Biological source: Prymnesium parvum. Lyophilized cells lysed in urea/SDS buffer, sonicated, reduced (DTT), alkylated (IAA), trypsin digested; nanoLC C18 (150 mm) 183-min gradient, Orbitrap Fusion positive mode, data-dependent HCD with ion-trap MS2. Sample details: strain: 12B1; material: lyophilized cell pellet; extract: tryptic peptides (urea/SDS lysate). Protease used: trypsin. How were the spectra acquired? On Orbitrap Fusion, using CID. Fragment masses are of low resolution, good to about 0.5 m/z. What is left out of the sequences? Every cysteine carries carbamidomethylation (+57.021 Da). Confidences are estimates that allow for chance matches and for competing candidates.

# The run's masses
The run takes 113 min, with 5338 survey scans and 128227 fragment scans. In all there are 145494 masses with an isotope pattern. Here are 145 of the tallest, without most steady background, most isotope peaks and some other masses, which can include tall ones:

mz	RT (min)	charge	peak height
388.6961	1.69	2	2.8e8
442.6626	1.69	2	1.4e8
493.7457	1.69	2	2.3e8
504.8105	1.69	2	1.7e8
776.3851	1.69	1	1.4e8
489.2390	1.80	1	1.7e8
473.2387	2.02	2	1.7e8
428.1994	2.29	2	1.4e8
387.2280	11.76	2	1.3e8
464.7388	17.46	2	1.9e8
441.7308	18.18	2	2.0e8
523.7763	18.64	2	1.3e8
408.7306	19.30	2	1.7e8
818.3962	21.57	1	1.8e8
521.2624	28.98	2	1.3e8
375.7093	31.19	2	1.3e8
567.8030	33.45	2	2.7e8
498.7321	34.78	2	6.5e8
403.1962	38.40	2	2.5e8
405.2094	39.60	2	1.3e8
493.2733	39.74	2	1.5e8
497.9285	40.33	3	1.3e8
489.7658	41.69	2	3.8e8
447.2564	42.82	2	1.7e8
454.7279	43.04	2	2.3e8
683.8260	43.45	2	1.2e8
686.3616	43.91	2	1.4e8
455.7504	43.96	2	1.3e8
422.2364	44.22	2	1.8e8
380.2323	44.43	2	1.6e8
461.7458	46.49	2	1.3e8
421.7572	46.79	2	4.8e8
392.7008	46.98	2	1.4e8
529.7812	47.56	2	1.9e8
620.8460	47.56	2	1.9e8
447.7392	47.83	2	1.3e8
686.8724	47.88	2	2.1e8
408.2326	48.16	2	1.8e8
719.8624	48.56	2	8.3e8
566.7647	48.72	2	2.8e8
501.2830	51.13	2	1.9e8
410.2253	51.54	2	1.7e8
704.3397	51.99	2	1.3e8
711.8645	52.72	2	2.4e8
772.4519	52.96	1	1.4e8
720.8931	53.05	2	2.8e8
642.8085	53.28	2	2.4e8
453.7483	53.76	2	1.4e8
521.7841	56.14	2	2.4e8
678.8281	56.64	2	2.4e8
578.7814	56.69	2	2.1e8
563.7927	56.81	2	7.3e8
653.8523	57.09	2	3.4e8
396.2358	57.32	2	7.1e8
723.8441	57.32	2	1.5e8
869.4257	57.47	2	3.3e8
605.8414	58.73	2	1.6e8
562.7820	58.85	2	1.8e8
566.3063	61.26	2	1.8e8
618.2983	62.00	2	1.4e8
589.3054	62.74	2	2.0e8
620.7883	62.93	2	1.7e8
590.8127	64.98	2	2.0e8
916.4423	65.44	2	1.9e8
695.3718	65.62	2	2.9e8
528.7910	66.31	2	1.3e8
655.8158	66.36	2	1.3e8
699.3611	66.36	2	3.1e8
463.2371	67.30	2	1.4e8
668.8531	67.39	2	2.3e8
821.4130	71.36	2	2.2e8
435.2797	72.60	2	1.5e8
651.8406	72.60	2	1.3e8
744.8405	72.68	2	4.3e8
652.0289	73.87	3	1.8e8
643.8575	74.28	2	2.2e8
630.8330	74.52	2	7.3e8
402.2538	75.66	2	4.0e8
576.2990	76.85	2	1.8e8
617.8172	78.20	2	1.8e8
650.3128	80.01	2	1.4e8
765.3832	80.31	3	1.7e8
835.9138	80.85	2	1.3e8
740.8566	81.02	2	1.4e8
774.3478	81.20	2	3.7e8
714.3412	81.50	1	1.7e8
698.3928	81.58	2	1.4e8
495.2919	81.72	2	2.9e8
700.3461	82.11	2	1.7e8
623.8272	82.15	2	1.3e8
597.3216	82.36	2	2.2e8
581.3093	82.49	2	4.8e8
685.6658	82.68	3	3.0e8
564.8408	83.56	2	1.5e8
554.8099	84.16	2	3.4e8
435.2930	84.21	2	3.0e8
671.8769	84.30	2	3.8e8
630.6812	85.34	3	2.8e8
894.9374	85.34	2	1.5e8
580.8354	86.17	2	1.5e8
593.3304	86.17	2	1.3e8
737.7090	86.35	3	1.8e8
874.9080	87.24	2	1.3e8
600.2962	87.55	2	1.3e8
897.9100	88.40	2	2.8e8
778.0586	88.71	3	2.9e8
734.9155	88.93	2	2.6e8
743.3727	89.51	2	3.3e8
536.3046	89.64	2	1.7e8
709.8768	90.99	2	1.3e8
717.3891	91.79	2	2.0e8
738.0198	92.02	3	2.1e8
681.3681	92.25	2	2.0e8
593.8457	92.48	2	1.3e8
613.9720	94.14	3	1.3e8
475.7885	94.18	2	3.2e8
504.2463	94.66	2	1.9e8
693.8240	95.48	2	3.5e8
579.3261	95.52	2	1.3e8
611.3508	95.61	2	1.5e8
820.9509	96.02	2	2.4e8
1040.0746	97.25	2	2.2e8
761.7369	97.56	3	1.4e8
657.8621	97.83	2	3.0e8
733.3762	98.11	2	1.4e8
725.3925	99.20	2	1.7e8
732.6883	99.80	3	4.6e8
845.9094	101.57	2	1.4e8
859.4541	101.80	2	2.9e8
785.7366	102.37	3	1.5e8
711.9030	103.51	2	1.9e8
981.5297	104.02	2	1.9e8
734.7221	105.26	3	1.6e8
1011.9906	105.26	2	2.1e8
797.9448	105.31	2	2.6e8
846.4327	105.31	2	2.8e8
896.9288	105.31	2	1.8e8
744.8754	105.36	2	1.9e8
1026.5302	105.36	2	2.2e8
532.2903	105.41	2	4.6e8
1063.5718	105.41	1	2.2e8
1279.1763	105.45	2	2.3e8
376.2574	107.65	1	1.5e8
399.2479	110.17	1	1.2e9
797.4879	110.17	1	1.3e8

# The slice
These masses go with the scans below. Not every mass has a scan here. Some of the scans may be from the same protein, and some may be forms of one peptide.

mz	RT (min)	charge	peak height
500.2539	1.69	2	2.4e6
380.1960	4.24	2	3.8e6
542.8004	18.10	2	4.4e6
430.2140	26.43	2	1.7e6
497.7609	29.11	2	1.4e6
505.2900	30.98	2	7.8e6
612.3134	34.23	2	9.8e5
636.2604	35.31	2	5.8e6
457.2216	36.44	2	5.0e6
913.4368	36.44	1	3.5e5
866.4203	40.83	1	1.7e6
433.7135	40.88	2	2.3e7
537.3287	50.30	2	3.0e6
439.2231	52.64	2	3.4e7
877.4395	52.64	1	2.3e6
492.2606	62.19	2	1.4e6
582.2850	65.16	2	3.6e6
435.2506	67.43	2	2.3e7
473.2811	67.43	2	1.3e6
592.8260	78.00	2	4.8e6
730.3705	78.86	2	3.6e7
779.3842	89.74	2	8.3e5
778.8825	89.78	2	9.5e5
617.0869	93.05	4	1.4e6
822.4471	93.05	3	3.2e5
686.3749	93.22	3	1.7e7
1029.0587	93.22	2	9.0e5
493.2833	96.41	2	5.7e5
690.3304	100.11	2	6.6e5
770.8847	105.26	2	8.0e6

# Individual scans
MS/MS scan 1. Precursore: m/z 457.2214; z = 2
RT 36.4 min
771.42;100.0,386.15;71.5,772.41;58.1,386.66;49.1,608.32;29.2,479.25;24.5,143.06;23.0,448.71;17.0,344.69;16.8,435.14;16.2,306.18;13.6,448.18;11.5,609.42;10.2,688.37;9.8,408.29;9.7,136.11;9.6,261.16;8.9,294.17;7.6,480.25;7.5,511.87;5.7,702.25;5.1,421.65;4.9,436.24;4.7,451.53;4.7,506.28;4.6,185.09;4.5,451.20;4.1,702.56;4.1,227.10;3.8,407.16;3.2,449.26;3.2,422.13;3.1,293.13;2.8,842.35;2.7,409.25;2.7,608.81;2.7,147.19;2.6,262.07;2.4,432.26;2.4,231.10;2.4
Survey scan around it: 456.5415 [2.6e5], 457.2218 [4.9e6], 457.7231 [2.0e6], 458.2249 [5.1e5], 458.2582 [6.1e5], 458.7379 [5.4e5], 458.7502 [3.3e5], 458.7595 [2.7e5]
Peak assignments: 147.19 -> y1 +K; 294.17 -> y2 +F; 408.29 -> y3 +N; 479.25 -> y4 +A; 608.32 -> y5 +E; 771.42 -> y6 +Y; 386.15 -> y6^2+; 842.35 -> y7 +A; 421.65 -> y7^2+; 143.06 -> b2 +AA; 306.18 -> b3 +Y; 435.14 -> b4 +E; 506.28 -> b5 +A; 448.18 -> precursor-H2O^2+; 136.11 -> immonium Y; 409.25 -> y3 M+1; 436.24 -> b4 M+1; 480.25 -> y4 M+1; 772.41 -> y6 M+1
Ranked matches: {"AAYEANFK": "99%"}
From: DJ-1/PfpI domain-containing protein (AB1Y20_009206, A0AB34K010)

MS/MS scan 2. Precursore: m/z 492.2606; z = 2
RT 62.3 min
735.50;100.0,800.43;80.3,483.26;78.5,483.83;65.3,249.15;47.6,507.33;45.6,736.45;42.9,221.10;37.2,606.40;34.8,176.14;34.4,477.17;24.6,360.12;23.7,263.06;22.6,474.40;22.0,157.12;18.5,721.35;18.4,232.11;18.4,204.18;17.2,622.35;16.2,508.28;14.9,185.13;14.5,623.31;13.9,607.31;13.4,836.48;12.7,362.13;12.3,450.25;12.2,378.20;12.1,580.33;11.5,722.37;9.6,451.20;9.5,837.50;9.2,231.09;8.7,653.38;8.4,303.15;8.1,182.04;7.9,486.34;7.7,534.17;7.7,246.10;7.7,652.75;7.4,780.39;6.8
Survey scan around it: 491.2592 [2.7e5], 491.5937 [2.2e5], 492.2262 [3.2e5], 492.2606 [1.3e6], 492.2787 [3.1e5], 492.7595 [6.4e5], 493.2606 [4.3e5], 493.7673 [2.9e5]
Peak assignments: 204.18 -> y2 +GK; 303.15 -> y3 +V; 450.25 -> y4 +F; 507.33 -> y5 +G; 606.40 -> y6 +V; 735.50 -> y7 +E; 836.48 -> y8 +T; 249.15 -> b2 +FT; 378.20 -> b3 +E; 477.17 -> b4 +V; 534.17 -> b5 +G; 780.39 -> b7 +FV; 231.09 -> b2-H2O; 360.12 -> b3-H2O; 221.10 -> a2; 653.38 -> a6; 483.26 -> precursor-H2O^2+; 508.28 -> y5 M+1; 607.31 -> y6 M+1; 736.45 -> y7 M+1
Ranked matches: {"FTEVGFVGK": "99%"}
From: Uncharacterized protein (AB1Y20_015113, A0AB34JXK4)

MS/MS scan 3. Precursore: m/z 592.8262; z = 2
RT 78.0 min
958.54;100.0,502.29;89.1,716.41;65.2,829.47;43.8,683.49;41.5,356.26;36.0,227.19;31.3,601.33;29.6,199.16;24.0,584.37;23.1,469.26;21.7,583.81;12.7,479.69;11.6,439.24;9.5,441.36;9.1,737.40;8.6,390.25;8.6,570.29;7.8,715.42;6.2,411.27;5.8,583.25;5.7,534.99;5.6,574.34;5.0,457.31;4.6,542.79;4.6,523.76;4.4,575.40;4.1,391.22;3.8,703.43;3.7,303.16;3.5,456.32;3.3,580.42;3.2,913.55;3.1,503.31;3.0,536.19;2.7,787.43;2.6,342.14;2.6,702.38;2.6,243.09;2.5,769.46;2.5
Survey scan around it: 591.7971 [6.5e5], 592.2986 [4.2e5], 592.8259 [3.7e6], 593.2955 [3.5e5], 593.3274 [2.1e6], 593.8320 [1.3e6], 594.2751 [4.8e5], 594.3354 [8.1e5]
Peak assignments: 502.29 -> y4; 601.33 -> y5 +V; 716.41 -> y6 +D; 829.47 -> y7 +I; 958.54 -> y8 +E; 479.69 -> y8^2+; 227.19 -> b2 +LI; 356.26 -> b3 +E; 469.26 -> b4 +I; 683.49 -> b6 +DV; 583.25 -> y5-H2O; 199.16 -> a2; 441.36 -> a4; 583.81 -> precursor-H2O^2+; 503.31 -> y4 M+1
Ranked matches: {"LIEIDVPTER": "99%"}
From: Uncharacterized protein (AB1Y20_015113, A0AB34JXK4)

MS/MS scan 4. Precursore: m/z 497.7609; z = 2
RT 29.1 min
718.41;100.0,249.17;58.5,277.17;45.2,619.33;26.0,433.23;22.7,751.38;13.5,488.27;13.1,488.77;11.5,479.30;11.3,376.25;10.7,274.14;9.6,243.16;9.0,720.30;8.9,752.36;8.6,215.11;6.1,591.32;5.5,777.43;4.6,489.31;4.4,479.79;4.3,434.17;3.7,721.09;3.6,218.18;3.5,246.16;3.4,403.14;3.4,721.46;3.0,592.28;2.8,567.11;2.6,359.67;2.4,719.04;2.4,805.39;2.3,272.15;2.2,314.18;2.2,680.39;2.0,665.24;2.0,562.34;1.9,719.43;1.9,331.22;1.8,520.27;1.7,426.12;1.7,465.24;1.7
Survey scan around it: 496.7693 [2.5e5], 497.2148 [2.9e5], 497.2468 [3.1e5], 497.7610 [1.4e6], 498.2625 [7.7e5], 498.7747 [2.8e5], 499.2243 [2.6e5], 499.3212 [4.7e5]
Peak assignments: 218.18 -> y2 +AK; 619.33 -> y6; 718.41 -> y7 +V; 359.67 -> y7^2+; 277.17 -> b2 +YI; 376.25 -> b3 +V; 433.23 -> b4 +G; 777.43 -> b7 +QTD; 249.17 -> a2; 488.77 -> precursor-H2O^2+
Ranked matches: {"YIVGQTDAK": "99%"}
From: Uncharacterized protein (AB1Y20_015113, A0AB34JXK4)

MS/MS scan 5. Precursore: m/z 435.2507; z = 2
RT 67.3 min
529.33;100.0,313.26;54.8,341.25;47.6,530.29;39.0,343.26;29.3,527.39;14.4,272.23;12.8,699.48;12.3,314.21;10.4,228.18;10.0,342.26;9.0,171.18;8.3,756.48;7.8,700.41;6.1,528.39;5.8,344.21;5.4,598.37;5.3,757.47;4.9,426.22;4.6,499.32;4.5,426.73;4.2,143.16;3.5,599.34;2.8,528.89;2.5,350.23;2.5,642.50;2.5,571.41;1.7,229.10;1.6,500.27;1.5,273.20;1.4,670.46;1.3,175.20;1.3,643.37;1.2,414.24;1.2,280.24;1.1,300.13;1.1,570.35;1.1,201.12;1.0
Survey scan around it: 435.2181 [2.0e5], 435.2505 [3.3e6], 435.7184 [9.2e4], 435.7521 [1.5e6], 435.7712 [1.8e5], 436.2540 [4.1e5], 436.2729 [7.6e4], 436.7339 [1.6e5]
Peak assignments: 175.20 -> y1 +R; 272.23 -> y2 +P; 343.26 -> y3 +A; 529.33 -> y4 +W; 642.50 -> y5 +I; 699.48 -> y6 +G; 350.23 -> y6^2+; 756.48 -> y7 +G; 171.18 -> b2 +LG; 228.18 -> b3 +G; 341.25 -> b4 +I; 527.39 -> b5 +W; 598.37 -> b6 +A; 143.16 -> a2; 499.32 -> a5; 426.22 -> precursor-H2O^2+; 528.39 -> b5 M+1; 530.29 -> y4 M+1; 599.34 -> b6 M+1; 643.37 -> y5 M+1; 700.41 -> y6 M+1; 757.47 -> y7 M+1
Ranked matches: {"LGGIWAPR": "99%"}
From: 40S ribosomal protein S4 (AB1Y20_009861, A0AB34K5G3)

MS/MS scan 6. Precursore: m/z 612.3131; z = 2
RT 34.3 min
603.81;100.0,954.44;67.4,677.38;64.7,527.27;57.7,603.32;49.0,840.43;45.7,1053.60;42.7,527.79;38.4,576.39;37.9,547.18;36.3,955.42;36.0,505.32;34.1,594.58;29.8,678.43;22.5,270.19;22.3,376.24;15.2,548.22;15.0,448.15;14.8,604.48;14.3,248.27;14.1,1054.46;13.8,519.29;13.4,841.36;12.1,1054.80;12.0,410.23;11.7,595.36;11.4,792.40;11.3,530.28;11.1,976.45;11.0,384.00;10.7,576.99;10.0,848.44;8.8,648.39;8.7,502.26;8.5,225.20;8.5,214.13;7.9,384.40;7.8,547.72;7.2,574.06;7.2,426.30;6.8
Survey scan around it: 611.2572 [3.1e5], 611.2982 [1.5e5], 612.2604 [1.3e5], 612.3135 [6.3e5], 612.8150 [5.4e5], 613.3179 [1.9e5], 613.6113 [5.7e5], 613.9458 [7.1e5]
Peak assignments: 248.27 -> y2 +TK; 376.24 -> y3 +Q; 505.32 -> y4 +E; 576.39 -> y5 +A; 677.38 -> y6 +T; 840.43 -> y7 +Y; 954.44 -> y8 +N; 1053.60 -> y9 +V; 527.27 -> y9^2+; 576.99 -> y10^2+ +V; 270.19 -> b3 +AVV; 384.40 -> b4 +N; 547.18 -> b5 +Y; 648.39 -> b6 +T; 848.44 -> b8 +AE; 976.45 -> b9 +Q; 530.28 -> b5-NH3; 519.29 -> a5; 603.81 -> precursor-H2O^2+; 678.43 -> y6 M+1; 841.36 -> y7 M+1; 955.42 -> y8 M+1; 1054.46 -> y9 M+1
Ranked matches: {"AVVNYTAEQTK": "99%"}
From: PUA domain-containing protein (AB1Y20_004387, A0AB34IYQ2)

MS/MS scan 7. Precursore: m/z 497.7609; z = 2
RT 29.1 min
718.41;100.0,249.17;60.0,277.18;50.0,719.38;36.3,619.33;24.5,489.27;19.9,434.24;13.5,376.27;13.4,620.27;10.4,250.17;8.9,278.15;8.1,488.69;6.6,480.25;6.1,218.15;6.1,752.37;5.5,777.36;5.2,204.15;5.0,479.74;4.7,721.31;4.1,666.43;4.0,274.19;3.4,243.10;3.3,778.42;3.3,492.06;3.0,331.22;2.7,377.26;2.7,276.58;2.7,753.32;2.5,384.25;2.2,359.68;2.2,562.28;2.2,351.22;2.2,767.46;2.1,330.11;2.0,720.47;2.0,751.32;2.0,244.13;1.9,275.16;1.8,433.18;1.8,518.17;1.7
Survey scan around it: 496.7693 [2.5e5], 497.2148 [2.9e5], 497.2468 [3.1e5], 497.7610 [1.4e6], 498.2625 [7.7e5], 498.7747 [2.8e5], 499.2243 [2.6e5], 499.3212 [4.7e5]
The same precursor as scan 4 and at about the same time. Recurring here: scan 4's b2, b3, b4, b7, y2, y6, y7 and y7^2+.
Peak assignments: 218.15 -> y2 +AK; 434.24 -> y4 +TD; 562.28 -> y5 +Q; 619.33 -> y6 +G; 718.41 -> y7 +V; 359.68 -> y7^2+; 277.18 -> b2 +YI; 376.27 -> b3 +V; 433.18 -> b4 +G; 777.36 -> b7 +QTD; 249.17 -> a2; 377.26 -> b3 M+1; 620.27 -> y6 M+1; 719.38 -> y7 M+1; 778.42 -> b7 M+1
Ranked matches: {"YIVGQTDAK": "99%"}
From: Uncharacterized protein (AB1Y20_015113, A0AB34JXK4)

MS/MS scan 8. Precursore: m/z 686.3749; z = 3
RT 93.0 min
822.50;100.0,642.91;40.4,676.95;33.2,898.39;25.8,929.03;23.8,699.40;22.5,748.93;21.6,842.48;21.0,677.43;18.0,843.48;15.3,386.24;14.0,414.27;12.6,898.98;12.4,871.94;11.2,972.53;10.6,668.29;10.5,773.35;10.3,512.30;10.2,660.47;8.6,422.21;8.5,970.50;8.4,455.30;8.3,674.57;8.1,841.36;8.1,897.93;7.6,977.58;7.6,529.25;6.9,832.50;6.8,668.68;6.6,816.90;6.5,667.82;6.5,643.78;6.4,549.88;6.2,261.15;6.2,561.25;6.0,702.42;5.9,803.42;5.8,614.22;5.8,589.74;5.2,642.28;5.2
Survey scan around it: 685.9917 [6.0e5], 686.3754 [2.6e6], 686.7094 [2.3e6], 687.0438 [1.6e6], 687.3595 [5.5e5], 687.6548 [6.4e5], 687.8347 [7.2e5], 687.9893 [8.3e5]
Peak assignments: 674.57 -> y6; 549.88 -> y10^2+; 642.91 -> y12^2+ +GE; 699.40 -> y13^2+ +I; 822.50 -> y15^2+ +FV; 871.94 -> y16^2+ +V; 929.03 -> y17^2+ +N; 972.53 -> y18^2+ +S; 414.27 -> b4; 561.25 -> b5 +F; 660.47 -> b6 +V; 773.35 -> b7 +I; 512.30 -> y9-H2O^2+; 386.24 -> y7^2+ or a4; 748.93 -> y14^2+ or b14-H2O^2+
Ranked matches: {"LSNVFVIGEGNRPMVSLPK": "99%"}
From: 40S ribosomal protein S4 (AB1Y20_009861, A0AB34K5G3)

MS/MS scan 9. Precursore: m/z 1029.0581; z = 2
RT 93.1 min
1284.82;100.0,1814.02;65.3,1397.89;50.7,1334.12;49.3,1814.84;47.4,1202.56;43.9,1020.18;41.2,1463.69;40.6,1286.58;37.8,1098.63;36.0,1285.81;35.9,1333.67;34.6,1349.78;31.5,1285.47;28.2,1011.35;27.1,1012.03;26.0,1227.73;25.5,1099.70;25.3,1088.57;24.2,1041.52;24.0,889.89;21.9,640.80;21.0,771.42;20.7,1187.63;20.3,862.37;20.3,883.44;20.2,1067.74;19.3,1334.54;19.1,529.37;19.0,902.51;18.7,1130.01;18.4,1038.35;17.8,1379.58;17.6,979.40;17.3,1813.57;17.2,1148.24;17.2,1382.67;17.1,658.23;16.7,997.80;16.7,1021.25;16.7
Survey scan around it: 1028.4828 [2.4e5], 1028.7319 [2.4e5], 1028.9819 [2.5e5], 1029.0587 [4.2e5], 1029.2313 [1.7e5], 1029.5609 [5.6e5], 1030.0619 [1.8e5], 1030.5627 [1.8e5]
Peak assignments: 771.42 -> y7; 1041.52 -> y9 +NR; 1098.63 -> y10 +G; 1227.73 -> y11 +E; 1284.82 -> y12 +G; 1397.89 -> y13 +I; 1286.58 -> b12; 1814.02 -> b17; 1020.18 -> precursor-H2O^2+; 1099.70 -> y10 M+1; 1814.84 -> b17 M+1
Ranked matches: {"LSNVFVIGEGNRPMVSLPK": "90%"}
From: 40S ribosomal protein S4 (AB1Y20_009861, A0AB34K5G3)

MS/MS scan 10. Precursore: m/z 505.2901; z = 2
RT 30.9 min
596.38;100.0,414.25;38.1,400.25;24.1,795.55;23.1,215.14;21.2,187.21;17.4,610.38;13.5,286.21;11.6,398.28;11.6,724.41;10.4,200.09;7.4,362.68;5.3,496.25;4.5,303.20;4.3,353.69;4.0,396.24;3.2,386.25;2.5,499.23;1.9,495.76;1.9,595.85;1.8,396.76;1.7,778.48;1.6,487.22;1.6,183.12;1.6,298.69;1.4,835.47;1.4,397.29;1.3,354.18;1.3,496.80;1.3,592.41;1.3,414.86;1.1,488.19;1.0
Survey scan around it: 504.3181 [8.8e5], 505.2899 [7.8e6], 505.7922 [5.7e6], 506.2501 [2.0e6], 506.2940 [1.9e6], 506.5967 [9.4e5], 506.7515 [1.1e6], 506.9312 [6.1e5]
Peak assignments: 303.20 -> y2 +QR; 400.25 -> y3 +P; 596.38 -> y5 +PV; 724.41 -> y6 +Q; 362.68 -> y6^2+; 795.55 -> y7 +A; 398.28 -> y7^2+; 215.14 -> b2 +TL; 286.21 -> b3 +A; 414.25 -> b4 +Q; 610.38 -> b6 +PV; 835.47 -> b8 +PQ; 396.24 -> b4-H2O; 592.41 -> b6-H2O; 187.21 -> a2; 386.25 -> a4; 496.25 -> precursor-H2O^2+
Ranked matches: {"TLAQPVPQR": "99%"}
From: DJ-1/PfpI domain-containing protein (AB1Y20_009206, A0AB34K010)

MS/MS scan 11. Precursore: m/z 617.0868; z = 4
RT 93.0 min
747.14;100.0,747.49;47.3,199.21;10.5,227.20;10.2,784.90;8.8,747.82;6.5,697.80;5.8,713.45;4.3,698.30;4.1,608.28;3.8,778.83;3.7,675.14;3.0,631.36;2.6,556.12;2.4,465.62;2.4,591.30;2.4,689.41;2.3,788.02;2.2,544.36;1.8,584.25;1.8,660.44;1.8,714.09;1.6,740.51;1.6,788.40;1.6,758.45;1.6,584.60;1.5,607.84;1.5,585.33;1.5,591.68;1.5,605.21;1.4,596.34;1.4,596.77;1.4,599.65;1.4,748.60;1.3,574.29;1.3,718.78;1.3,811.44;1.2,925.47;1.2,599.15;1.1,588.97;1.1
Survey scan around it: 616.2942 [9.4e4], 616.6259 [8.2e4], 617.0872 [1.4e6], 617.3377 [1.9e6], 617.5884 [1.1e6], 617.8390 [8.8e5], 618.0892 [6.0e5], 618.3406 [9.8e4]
Peak assignments: 697.80 -> y13^2+; 675.14 -> y19^3+; 713.45 -> y20^3+ +D; 747.14 -> y21^3+ +T; 784.90 -> y22^3+ +I; 227.20 -> b2 +LI; 199.21 -> a2
Ranked matches: {"LITDMLAANKPVAAVCHGPIVFK": "90%"}
From: DJ-1/PfpI domain-containing protein (AB1Y20_009206, A0AB34K010)

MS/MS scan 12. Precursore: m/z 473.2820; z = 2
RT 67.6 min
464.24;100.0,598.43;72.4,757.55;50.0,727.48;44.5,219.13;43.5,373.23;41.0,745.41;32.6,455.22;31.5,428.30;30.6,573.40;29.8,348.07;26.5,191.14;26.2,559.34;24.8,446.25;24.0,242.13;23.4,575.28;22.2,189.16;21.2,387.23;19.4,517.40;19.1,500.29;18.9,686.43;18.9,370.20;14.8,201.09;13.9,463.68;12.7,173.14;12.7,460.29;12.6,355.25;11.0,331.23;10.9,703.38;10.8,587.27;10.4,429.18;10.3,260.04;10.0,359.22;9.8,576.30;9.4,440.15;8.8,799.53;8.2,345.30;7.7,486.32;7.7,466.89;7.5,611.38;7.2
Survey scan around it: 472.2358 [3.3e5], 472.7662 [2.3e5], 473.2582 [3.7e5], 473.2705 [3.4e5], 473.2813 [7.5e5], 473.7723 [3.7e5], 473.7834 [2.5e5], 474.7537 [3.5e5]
Peak assignments: 331.23 -> y3 +ALK; 460.29 -> y4 +E; 573.40 -> y5 +I; 757.55 -> y7 +AL; 189.16 -> b2 +ST; 260.04 -> b3 +A; 373.23 -> b4 +L; 486.32 -> b5 +I; 799.53 -> b8 +EAL; 242.13 -> b3-H2O; 355.25 -> b4-H2O; 345.30 -> a4; 686.43 -> b7 or y6; 464.24 -> precursor-H2O^2+
Ranked matches: {"STALIEALK": "99%"}
From: DJ-1/PfpI domain-containing protein (AB1Y20_009206, A0AB34K010)

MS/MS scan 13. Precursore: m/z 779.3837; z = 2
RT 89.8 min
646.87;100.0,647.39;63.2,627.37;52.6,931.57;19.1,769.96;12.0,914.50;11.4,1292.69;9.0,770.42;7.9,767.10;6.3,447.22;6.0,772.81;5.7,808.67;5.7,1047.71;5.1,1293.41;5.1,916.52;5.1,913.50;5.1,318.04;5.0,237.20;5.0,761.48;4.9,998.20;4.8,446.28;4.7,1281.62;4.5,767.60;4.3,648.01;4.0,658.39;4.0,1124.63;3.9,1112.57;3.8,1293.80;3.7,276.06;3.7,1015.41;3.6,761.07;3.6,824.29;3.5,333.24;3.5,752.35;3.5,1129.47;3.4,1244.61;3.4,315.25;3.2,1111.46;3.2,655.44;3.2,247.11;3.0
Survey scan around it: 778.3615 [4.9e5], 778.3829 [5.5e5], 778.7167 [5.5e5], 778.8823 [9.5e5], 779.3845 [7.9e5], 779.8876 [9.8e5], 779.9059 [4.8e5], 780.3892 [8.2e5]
Peak assignments: 276.06 -> y2 +EK; 446.28 -> y4 +GI; 658.39 -> y6 +VI; 1124.63 -> y10; 1292.69 -> y12 +PA; 646.87 -> y12^2+; 1111.46 -> b10; 1281.62 -> b12 +GI; 247.11 -> b2-H2O; 237.20 -> a2; 769.96 -> precursor-H2O^2+
Ranked matches: {"TYPAGFM(ox)DVIGIEK with an M+1 precursor": "80%"}
From: 40S ribosomal protein S4 (AB1Y20_009861, A0AB34K5G3), if the peptide is right

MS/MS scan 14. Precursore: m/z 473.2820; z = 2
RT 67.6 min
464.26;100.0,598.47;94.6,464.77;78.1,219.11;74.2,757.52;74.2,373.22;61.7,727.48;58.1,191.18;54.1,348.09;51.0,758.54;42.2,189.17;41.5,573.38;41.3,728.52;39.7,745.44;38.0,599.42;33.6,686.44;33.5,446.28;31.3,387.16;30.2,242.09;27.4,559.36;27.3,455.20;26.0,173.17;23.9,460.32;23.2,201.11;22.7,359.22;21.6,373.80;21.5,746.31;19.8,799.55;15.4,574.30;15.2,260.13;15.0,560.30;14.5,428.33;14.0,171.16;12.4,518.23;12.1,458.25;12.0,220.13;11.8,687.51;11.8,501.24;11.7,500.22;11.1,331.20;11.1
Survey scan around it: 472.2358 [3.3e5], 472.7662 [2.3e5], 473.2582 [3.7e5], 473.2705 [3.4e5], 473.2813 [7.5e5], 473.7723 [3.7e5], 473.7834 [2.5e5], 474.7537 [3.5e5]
Same precursor as scan 12 and at about the same time. Shared peaks include that scan's b2, b4, b8, y3, y4, y5 and y7.
Peak assignments: 331.20 -> y3 +ALK; 460.32 -> y4 +E; 573.38 -> y5 +I; 686.44 -> y6 +L; 757.52 -> y7 +A; 189.17 -> b2 +ST; 373.22 -> b4 +AL; 799.55 -> b8; 171.16 -> b2-H2O; 242.09 -> b3-H2O; 260.13 -> b3 or y2; 464.26 -> precursor-H2O^2+; 574.30 -> y5 M+1; 687.51 -> y6 M+1; 758.54 -> y7 M+1
Ranked matches: {"STALIEALK": "99%"}
From: DJ-1/PfpI domain-containing protein (AB1Y20_009206, A0AB34K010)

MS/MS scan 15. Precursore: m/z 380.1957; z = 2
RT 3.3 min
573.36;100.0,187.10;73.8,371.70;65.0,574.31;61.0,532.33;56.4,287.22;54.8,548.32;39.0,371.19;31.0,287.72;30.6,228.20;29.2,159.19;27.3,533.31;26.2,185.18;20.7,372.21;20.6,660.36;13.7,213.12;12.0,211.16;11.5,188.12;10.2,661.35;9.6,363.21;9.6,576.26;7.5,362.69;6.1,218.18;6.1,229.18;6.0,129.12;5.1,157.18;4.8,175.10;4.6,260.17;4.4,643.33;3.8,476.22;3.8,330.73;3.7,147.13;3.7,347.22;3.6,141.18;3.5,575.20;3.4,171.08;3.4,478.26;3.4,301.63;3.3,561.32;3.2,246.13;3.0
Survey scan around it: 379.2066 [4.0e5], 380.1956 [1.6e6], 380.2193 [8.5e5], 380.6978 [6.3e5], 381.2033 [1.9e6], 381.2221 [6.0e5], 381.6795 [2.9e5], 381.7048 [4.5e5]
Peak assignments: 147.13 -> y1 +K; 218.18 -> y2 +A; 347.22 -> y3 +E; 476.22 -> y4 +E; 573.36 -> y5 +P; 287.22 -> y5^2+; 660.36 -> y6 +S; 330.73 -> y6^2+; 187.10 -> b2 +VS; 129.12 -> y1-H2O; 643.33 -> y6-NH3; 159.19 -> a2; 371.19 -> precursor-H2O^2+
Ranked matches: {"VSPEEAK": "95%"}
From: 40S ribosomal protein S4 (AB1Y20_009861, A0AB34K5G3)

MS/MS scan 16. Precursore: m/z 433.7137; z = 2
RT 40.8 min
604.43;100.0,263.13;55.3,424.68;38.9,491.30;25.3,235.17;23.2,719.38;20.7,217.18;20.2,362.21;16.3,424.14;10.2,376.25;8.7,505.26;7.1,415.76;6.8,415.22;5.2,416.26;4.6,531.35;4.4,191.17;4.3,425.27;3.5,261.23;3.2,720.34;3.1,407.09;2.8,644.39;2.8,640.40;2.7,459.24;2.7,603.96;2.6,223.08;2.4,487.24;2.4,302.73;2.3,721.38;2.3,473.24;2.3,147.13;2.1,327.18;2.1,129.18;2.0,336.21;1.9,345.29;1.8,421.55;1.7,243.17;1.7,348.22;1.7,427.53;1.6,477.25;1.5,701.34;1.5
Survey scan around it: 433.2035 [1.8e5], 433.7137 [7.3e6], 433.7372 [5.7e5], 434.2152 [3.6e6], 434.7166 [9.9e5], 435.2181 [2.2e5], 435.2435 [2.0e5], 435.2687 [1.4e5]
Peak assignments: 147.13 -> y1 +K; 261.23 -> y2 +N; 362.21 -> y3 +T; 491.30 -> y4 +E; 604.43 -> y5 +L; 302.73 -> y5^2+; 719.38 -> y6 +D; 263.13 -> b2 +FD; 376.25 -> b3 +L; 505.26 -> b4 +E; 720.34 -> b6 +TN; 243.17 -> y2-H2O; 473.24 -> y4-H2O; 701.34 -> y6-H2O; 487.24 -> b4-H2O; 235.17 -> a2; 348.22 -> a3; 424.68 -> precursor-H2O^2+
Ranked matches: {"FDLETNK": "99%"}
From: 40S ribosomal protein S4 (AB1Y20_009861, A0AB34K5G3)

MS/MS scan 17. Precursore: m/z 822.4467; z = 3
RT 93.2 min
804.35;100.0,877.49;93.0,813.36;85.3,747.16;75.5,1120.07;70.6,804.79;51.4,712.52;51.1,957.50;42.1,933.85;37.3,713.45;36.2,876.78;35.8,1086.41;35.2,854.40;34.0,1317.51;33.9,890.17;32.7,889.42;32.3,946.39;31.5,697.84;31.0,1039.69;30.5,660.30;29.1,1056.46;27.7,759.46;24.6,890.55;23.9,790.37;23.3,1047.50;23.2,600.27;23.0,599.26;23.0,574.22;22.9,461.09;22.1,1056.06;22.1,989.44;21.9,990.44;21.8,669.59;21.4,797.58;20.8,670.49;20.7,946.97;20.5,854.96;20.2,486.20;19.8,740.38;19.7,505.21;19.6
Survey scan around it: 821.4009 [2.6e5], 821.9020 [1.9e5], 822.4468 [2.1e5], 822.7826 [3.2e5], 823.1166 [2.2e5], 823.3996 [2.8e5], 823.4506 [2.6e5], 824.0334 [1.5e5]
Peak assignments: 660.30 -> y6; 797.58 -> y7 +H; 957.50 -> y8 +C; 1056.46 -> y9 +V; 600.27 -> y11^2+ +AA; 697.84 -> y13^2+ +PV; 854.40 -> y16^2+ +ANK; 890.17 -> y17^2+ +A; 946.39 -> y18^2+ +L; 1120.07 -> y21^2+ +TDM; 747.16 -> y21^3+; 574.22 -> b5; 1086.41 -> b21^2+; 740.38 -> b7-H2O
Ranked matches: {"LITDMLAANKPVAAVCHGPIVFK": "99%"}
From: DJ-1/PfpI domain-containing protein (AB1Y20_009206, A0AB34K010)

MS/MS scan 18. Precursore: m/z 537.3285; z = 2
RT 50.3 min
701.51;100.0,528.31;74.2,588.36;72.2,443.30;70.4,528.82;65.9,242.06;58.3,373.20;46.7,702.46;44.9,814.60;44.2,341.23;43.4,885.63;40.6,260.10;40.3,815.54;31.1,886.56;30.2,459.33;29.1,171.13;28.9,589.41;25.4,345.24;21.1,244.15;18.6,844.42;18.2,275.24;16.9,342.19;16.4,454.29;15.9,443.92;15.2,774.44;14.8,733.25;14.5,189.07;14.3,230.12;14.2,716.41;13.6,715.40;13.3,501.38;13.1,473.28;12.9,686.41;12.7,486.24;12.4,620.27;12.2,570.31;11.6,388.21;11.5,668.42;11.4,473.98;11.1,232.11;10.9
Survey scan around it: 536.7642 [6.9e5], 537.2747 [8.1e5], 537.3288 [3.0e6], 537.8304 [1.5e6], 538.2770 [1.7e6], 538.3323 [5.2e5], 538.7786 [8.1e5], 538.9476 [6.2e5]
Relative to scan 12, this peptide measures about 128.09 Da heavier. The peaks in common include that scan's b2, b3, b4 and b5. Moved by the same mass: scan 12's y3 to 459.33 (y4 here), y4 to 588.36 (y5 here), y5 to 701.51 (y6 here), y7 to 885.63 (y8 here).
Peak assignments: 275.24 -> y2 +KK; 388.21 -> y3 +L; 459.33 -> y4 +A; 588.36 -> y5 +E; 701.51 -> y6 +I; 814.60 -> y7 +L; 885.63 -> y8 +A; 443.30 -> y8^2+; 189.07 -> b2 +ST; 260.10 -> b3 +A; 373.20 -> b4 +L; 486.24 -> b5 +I; 686.41 -> b7 +EA; 171.13 -> b2-H2O; 242.06 -> b3-H2O; 668.42 -> b7-H2O; 232.11 -> a3; 345.24 -> a4; 528.31 -> precursor-H2O^2+; 589.41 -> y5 M+1; 702.46 -> y6 M+1
Ranked matches: {"STALIEALKK": "99%"}
From: DJ-1/PfpI domain-containing protein (AB1Y20_009206, A0AB34K010)

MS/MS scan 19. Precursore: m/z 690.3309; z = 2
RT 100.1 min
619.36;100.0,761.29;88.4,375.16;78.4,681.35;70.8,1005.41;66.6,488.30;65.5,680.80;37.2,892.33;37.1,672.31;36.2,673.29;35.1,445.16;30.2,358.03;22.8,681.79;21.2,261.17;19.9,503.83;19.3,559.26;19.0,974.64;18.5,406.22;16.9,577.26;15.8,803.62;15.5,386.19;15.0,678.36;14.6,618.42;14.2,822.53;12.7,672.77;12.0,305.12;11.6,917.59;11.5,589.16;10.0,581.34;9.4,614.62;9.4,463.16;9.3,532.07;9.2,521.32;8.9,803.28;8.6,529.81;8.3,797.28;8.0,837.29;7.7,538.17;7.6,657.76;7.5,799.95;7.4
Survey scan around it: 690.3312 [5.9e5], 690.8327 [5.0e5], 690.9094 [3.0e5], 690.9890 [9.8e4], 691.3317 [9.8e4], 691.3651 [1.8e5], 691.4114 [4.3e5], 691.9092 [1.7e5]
Peak assignments: 261.17 -> y3 +GGK; 375.16 -> y4 +N; 488.30 -> y5 +I; 619.36 -> y6 +M; 803.62 -> y8 +LA; 917.59 -> y9 +N; 974.64 -> y10 +G; 538.17 -> y11^2+ +T; 305.12 -> b2 +(fo)-FE; 406.22 -> b3 +T; 463.16 -> b4 +G; 577.26 -> b5 +N; 761.29 -> b7 +LA; 892.33 -> b8 +M; 1005.41 -> b9 +I; 445.16 -> b4-H2O; 559.26 -> b5-H2O; 672.31 -> b6-H2O; 681.35 -> precursor-H2O^2+
Ranked matches: {"(fo)-FETGNLAMINGGK": "90%"}
From: 40S ribosomal protein S4 (AB1Y20_009861, A0AB34K5G3)

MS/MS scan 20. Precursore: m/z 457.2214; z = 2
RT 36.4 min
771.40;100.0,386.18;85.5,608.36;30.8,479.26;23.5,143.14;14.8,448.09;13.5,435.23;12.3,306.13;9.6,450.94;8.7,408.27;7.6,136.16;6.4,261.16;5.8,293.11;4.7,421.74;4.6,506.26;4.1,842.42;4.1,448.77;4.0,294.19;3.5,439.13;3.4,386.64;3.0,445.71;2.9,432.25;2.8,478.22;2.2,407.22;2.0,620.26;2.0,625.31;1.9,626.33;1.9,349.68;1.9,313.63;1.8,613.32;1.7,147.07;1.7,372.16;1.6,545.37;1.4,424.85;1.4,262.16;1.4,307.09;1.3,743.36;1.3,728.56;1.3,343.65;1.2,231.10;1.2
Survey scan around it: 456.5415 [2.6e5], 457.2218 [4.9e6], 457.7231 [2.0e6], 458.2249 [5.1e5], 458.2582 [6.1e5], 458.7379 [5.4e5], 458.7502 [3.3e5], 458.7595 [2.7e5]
The same precursor as scan 1 and at about the same time. Shared peaks include scan 1's y2, y3, y4, y5, y6, y6^2+, y7 and y7^2+.
Peak assignments: 294.19 -> y2 +FK; 408.27 -> y3 +N; 479.26 -> y4 +A; 608.36 -> y5 +E; 771.40 -> y6 +Y; 386.18 -> y6^2+; 842.42 -> y7 +A; 421.74 -> y7^2+; 143.14 -> b2 +AA; 306.13 -> b3 +Y; 435.23 -> b4 +E; 506.26 -> b5 +A; 620.26 -> b6 +N; 407.22 -> a4; 478.22 -> a5; 448.09 -> precursor-H2O^2+; 136.16 -> immonium Y
Ranked matches: {"AAYEANFK": "99%"}
From: DJ-1/PfpI domain-containing protein (AB1Y20_009206, A0AB34K010)

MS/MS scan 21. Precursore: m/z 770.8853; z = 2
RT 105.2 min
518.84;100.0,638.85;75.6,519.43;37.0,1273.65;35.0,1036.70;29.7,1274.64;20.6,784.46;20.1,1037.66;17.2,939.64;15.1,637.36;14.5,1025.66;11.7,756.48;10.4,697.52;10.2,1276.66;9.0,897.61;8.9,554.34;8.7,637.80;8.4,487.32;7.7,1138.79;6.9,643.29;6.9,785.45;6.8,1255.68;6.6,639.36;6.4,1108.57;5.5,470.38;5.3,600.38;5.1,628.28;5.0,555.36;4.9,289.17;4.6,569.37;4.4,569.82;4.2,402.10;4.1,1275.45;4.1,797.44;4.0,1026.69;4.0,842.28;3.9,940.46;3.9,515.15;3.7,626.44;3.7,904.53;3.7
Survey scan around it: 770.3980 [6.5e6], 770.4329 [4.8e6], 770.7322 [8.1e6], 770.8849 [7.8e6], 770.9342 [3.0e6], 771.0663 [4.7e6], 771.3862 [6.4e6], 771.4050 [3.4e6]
Peak assignments: 904.53 -> y8; 1108.57 -> y10 +GF; 1276.66 -> y12 +PA; 638.85 -> y12^2+; 637.36 -> b6; 756.48 -> y7-NH3
Ranked matches: {"TYPAGFMDVIGIEK": "60%"}
From: 40S ribosomal protein S4 (AB1Y20_009861, A0AB34K5G3), if the peptide is right

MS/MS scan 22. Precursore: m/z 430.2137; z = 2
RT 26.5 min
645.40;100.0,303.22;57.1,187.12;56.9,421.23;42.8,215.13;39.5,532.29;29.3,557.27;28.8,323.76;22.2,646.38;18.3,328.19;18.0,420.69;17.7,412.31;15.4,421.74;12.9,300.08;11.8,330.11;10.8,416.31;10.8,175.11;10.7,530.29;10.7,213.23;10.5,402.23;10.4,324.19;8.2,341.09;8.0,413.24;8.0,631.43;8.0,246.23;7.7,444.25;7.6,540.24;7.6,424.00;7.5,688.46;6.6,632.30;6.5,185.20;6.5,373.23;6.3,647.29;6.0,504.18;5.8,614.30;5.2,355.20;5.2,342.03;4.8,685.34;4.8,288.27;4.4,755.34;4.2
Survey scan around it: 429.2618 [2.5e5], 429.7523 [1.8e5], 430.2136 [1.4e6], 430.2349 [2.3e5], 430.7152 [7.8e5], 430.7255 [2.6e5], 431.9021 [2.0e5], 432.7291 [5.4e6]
Peak assignments: 175.11 -> y1 +R; 246.23 -> y2 +A; 303.22 -> y3 +G; 416.31 -> y4 +I; 530.29 -> y5 +N; 645.40 -> y6 +D; 215.13 -> b2 +DV; 330.11 -> b3 +D; 444.25 -> b4 +N; 557.27 -> b5 +I; 614.30 -> b6 +G; 685.34 -> b7 +A; 540.24 -> b5-NH3; 187.12 -> a2; 421.23 -> precursor-H2O^2+; 646.38 -> y6 M+1
Ranked matches: {"DVDNIGAR": "99%"}
From: Uncharacterized protein (AB1Y20_015113, A0AB34JXK4)

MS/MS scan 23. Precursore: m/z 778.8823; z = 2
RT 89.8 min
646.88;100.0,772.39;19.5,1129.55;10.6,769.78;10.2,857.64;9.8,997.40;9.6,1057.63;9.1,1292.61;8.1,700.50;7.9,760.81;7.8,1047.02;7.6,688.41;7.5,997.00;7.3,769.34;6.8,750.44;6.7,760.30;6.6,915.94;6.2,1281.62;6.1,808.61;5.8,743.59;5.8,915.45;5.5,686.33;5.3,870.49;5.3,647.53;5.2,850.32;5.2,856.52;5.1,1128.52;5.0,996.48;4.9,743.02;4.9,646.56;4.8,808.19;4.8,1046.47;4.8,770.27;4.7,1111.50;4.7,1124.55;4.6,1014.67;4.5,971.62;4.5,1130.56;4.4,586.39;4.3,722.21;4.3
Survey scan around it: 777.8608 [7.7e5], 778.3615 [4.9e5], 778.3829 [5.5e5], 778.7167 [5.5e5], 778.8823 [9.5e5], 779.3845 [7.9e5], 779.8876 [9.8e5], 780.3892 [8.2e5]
Peak assignments: 1124.55 -> y10; 1292.61 -> y12 +PA; 646.88 -> y12^2+; 1111.50 -> b10; 1281.62 -> b12 +GI; 769.78 -> precursor-H2O^2+
Ranked matches: {"TYPAGFM(ox)DVIGIEK": "90%"}
From: 40S ribosomal protein S4 (AB1Y20_009861, A0AB34K5G3)

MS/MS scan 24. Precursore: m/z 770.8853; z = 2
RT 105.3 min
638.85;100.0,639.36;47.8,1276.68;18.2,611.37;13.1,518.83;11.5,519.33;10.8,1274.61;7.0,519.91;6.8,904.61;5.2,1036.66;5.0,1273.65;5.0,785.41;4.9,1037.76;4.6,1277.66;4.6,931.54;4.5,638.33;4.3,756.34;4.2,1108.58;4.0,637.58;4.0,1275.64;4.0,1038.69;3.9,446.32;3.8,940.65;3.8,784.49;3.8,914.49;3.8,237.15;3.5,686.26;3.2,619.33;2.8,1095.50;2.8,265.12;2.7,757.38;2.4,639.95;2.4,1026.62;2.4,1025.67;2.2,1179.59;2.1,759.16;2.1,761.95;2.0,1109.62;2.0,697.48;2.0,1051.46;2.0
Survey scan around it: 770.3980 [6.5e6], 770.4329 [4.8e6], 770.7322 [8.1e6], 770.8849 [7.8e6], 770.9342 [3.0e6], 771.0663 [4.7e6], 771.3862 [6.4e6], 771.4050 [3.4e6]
Compared with scan 23, the neutral mass is about 15.99 Da lighter. Moved by the same mass, divided by the ion's charge: that scan's b10 to 1095.50, y10 to 1108.58, y12 to 1276.68, y12^2+ to 638.85.
Peak assignments: 446.32 -> y4; 904.61 -> y8; 1051.46 -> y9 +F; 1108.58 -> y10 +G; 1179.59 -> y11 +A; 1276.68 -> y12 +P; 638.85 -> y12^2+; 265.12 -> b2 +TY; 1095.50 -> b10; 619.33 -> b6-H2O; 237.15 -> a2; 761.95 -> precursor-H2O^2+; 1109.62 -> y10 M+1; 1277.66 -> y12 M+1
Ranked matches: {"TYPAGFMDVIGIEK": "90%"}
From: 40S ribosomal protein S4 (AB1Y20_009861, A0AB34K5G3)

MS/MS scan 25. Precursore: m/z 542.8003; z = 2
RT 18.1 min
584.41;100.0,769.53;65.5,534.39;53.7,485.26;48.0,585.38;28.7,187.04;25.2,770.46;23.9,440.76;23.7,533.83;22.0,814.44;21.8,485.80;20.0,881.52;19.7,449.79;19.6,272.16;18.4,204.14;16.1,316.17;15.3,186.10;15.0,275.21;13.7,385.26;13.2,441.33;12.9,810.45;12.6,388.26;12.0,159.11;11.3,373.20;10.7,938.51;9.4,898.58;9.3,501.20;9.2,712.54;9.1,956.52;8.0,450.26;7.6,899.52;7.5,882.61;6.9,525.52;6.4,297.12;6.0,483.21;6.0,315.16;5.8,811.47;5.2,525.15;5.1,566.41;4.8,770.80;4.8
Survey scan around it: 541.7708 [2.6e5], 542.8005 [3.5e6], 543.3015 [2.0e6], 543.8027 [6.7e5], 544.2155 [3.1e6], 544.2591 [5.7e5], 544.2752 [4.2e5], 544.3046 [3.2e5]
Peak assignments: 204.14 -> y2 +GK; 275.21 -> y3 +A; 388.26 -> y4 +L; 584.41 -> y6 +PV; 712.54 -> y7 +K; 769.53 -> y8 +G; 385.26 -> y8^2+; 898.58 -> y9 +E; 449.79 -> y9^2+; 485.26 -> y10^2+ +A; 187.04 -> b2 +DA; 316.17 -> b3 +E; 373.20 -> b4 +G; 501.20 -> b5 +K; 810.45 -> b8 +PVL; 881.52 -> b9 +A; 938.51 -> b10 +G; 186.10 -> y2-H2O; 566.41 -> y6-H2O; 483.21 -> b5-H2O; 159.11 -> a2; 533.83 -> precursor-H2O^2+; 585.38 -> y6 M+1; 770.46 -> y8 M+1; 811.47 -> b8 M+1; 882.61 -> b9 M+1
Ranked matches: {"DAEGKPVLAGK": "99%"}
From: DJ-1/PfpI domain-containing protein (AB1Y20_009206, A0AB34K010)

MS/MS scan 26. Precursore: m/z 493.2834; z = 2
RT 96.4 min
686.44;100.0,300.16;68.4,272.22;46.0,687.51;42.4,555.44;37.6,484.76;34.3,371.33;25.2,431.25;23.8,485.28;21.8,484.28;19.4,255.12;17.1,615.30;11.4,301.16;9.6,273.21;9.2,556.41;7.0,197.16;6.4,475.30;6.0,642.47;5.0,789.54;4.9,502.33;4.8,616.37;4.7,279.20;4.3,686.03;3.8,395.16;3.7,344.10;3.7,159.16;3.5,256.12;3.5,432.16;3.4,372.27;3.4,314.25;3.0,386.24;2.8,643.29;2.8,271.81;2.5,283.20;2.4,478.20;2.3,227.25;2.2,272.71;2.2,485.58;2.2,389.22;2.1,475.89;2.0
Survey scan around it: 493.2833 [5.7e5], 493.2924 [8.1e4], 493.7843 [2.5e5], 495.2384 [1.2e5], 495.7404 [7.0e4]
Peak assignments: 371.33 -> y3 +PVR; 555.44 -> y5 +AL; 686.44 -> y6 +M; 300.16 -> b2 +WL; 431.25 -> b3 +M; 502.33 -> b4 +A; 615.30 -> b5 +L; 272.22 -> a2; 372.27 -> y3 M+1; 432.16 -> b3 M+1; 556.41 -> y5 M+1; 616.37 -> b5 M+1; 687.51 -> y6 M+1
Ranked matches: {"WLMALPVR": "99%"}
From: PUA domain-containing protein (AB1Y20_004387, A0AB34IYQ2)

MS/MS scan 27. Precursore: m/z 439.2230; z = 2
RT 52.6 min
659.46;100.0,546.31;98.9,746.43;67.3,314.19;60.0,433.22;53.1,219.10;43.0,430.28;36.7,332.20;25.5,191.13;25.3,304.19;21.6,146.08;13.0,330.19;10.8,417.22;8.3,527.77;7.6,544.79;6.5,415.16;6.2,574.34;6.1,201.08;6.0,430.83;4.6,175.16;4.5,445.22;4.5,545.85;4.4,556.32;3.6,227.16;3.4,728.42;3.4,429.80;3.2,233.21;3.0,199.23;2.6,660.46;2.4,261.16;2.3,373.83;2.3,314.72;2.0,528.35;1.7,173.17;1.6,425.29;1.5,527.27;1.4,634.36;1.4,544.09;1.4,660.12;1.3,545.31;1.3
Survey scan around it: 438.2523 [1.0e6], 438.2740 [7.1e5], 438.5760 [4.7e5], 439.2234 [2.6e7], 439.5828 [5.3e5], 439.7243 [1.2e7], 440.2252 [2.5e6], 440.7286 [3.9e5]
Peak assignments: 175.16 -> y1 +R; 433.22 -> y3 +EE; 546.31 -> y4 +L; 659.46 -> y5 +I; 330.19 -> y5^2+; 746.43 -> y6 +S; 373.83 -> y6^2+; 219.10 -> b2 +MS; 332.20 -> b3 +I; 445.22 -> b4 +L; 574.34 -> b5 +E; 415.16 -> y3-H2O; 528.35 -> y4-H2O; 728.42 -> y6-H2O; 201.08 -> b2-H2O; 314.19 -> b3-H2O; 556.32 -> b5-H2O; 191.13 -> a2; 417.22 -> a4; 304.19 -> y2 or a3; 430.28 -> precursor-H2O^2+
Ranked matches: {"MSILEER": "99%"}
From: 40S ribosomal protein S4 (AB1Y20_009861, A0AB34K5G3)

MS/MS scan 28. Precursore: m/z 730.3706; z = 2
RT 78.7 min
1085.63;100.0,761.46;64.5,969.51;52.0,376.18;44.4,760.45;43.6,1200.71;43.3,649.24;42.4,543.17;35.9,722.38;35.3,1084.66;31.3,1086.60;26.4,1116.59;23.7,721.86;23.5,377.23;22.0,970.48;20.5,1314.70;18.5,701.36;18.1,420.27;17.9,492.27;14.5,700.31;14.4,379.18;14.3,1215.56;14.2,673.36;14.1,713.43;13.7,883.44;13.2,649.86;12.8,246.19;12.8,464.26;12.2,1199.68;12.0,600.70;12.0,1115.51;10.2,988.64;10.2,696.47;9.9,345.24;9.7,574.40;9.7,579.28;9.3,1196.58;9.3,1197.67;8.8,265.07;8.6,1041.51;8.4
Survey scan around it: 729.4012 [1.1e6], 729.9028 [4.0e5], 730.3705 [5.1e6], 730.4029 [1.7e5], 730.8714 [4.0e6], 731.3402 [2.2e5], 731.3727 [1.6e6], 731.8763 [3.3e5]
Peak assignments: 246.19 -> y2 +VK; 345.24 -> y3 +V; 574.40 -> y5 +ND; 673.36 -> y6 +V; 760.45 -> y7 +S; 1084.66 -> y10 +PNI; 543.17 -> y10^2+; 1199.68 -> y11 +D; 649.24 -> y12^2+ +P; 376.18 -> b3 +YPD; 700.31 -> b6 +PNI; 1115.51 -> b10; 1196.58 -> b11-H2O; 1197.67 -> b11-H2O M+1
Ranked matches: {"YPDPNISVNDVVK": "99%"}
From: 40S ribosomal protein S4 (AB1Y20_009861, A0AB34K5G3)

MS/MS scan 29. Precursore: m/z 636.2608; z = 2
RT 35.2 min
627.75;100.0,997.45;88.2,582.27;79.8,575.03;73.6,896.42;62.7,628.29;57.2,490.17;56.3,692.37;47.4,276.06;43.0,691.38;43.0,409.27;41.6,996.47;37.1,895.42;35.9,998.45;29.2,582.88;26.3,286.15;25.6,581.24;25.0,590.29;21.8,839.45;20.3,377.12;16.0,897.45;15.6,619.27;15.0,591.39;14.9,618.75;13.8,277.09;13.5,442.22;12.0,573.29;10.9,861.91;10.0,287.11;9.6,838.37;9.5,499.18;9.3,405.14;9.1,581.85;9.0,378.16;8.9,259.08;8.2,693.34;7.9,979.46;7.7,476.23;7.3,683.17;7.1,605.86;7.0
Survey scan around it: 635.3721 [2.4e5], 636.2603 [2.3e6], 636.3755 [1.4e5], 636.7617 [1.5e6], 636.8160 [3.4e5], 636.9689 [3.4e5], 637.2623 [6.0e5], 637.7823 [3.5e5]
Peak assignments: 405.14 -> y3 +EEK; 476.23 -> y4 +A; 590.29 -> y5 +N; 691.38 -> y6 +T; 838.37 -> y7 +F; 895.42 -> y8 +G; 996.47 -> y9 +T; 276.06 -> b2 +DC; 377.12 -> b3 +T; 581.24 -> b5 +GF; 573.29 -> y5-NH3; 259.08 -> y2-NH3 or b2-NH3; 627.75 -> precursor-H2O^2+
Ranked matches: {"DCTGFTNAEEK": "99%"}
From: DJ-1/PfpI domain-containing protein (AB1Y20_009206, A0AB34K010)

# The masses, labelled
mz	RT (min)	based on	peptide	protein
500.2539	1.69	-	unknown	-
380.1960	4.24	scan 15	VSPEEAK	40S ribosomal protein S4 (A0AB34K5G3)
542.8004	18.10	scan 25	DAEGKPVLAGK	DJ-1/PfpI domain-containing protein (A0AB34K010)
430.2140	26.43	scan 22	DVDNIGAR	Uncharacterized protein (A0AB34JXK4)
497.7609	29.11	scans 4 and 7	YIVGQTDAK	Uncharacterized protein (A0AB34JXK4)
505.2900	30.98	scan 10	TLAQPVPQR	DJ-1/PfpI domain-containing protein (A0AB34K010)
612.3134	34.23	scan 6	AVVNYTAEQTK	PUA domain-containing protein (A0AB34IYQ2)
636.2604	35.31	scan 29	DCTGFTNAEEK	DJ-1/PfpI domain-containing protein (A0AB34K010)
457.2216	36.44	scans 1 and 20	AAYEANFK	DJ-1/PfpI domain-containing protein (A0AB34K010)
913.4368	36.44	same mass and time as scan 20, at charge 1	AAYEANFK	DJ-1/PfpI domain-containing protein (A0AB34K010)
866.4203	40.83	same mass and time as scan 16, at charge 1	FDLETNK	40S ribosomal protein S4 (A0AB34K5G3)
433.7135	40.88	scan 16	FDLETNK	40S ribosomal protein S4 (A0AB34K5G3)
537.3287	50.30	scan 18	STALIEALKK	DJ-1/PfpI domain-containing protein (A0AB34K010)
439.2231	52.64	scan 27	MSILEER	40S ribosomal protein S4 (A0AB34K5G3)
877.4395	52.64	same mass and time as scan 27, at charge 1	MSILEER	40S ribosomal protein S4 (A0AB34K5G3)
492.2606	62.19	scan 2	FTEVGFVGK	Uncharacterized protein (A0AB34JXK4)
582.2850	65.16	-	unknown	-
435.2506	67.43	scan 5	LGGIWAPR	40S ribosomal protein S4 (A0AB34K5G3)
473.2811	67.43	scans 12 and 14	STALIEALK	DJ-1/PfpI domain-containing protein (A0AB34K010)
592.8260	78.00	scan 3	LIEIDVPTER	Uncharacterized protein (A0AB34JXK4)
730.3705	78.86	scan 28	YPDPNISVNDVVK	40S ribosomal protein S4 (A0AB34K5G3)
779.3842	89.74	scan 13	TYPAGFM(ox)DVIGIEK with an M+1 precursor (uncertain)	40S ribosomal protein S4 (A0AB34K5G3), if the peptide is right
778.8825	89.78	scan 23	TYPAGFM(ox)DVIGIEK	40S ribosomal protein S4 (A0AB34K5G3)
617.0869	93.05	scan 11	LITDMLAANKPVAAVCHGPIVFK	DJ-1/PfpI domain-containing protein (A0AB34K010)
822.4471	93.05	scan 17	LITDMLAANKPVAAVCHGPIVFK	DJ-1/PfpI domain-containing protein (A0AB34K010)
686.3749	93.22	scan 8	LSNVFVIGEGNRPMVSLPK	40S ribosomal protein S4 (A0AB34K5G3)
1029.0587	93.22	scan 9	LSNVFVIGEGNRPMVSLPK	40S ribosomal protein S4 (A0AB34K5G3)
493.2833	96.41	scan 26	WLMALPVR	PUA domain-containing protein (A0AB34IYQ2)
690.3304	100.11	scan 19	(fo)-FETGNLAMINGGK	40S ribosomal protein S4 (A0AB34K5G3)
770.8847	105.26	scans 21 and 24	TYPAGFMDVIGIEK	40S ribosomal protein S4 (A0AB34K5G3)

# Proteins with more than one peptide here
- Scans 1, 10, 11, 12, 14, 17, 18, 20, 25 and 29: 7 peptides of DJ-1/PfpI domain-containing protein (AB1Y20_009206, A0AB34K010). These scans cover residues 203-225, 229-250, 316-325 and 518-534 of its 749 residues.
- Scans 2, 3, 4, 7 and 22: 4 peptides of Uncharacterized protein (AB1Y20_015113, A0AB34JXK4). These scans cover residues 69-77, 139-147, 214-223 and 419-426 of its 476 residues.
- Scans 5, 8, 9, 15, 16, 19, 23, 24, 27 and 28: 8 peptides of 40S ribosomal protein S4 (AB1Y20_009861, A0AB34K5G3). These scans cover residues 23-30, 81-94, 114-120, 149-168, 175-187, 222-240 and 246-252 of its 259 residues. Scans 13 and 21 may belong here too.
- Scans 6 and 26: 2 peptides of PUA domain-containing protein (AB1Y20_004387, A0AB34IYQ2). These scans cover residues 270-277 and 322-332 of its 368 residues.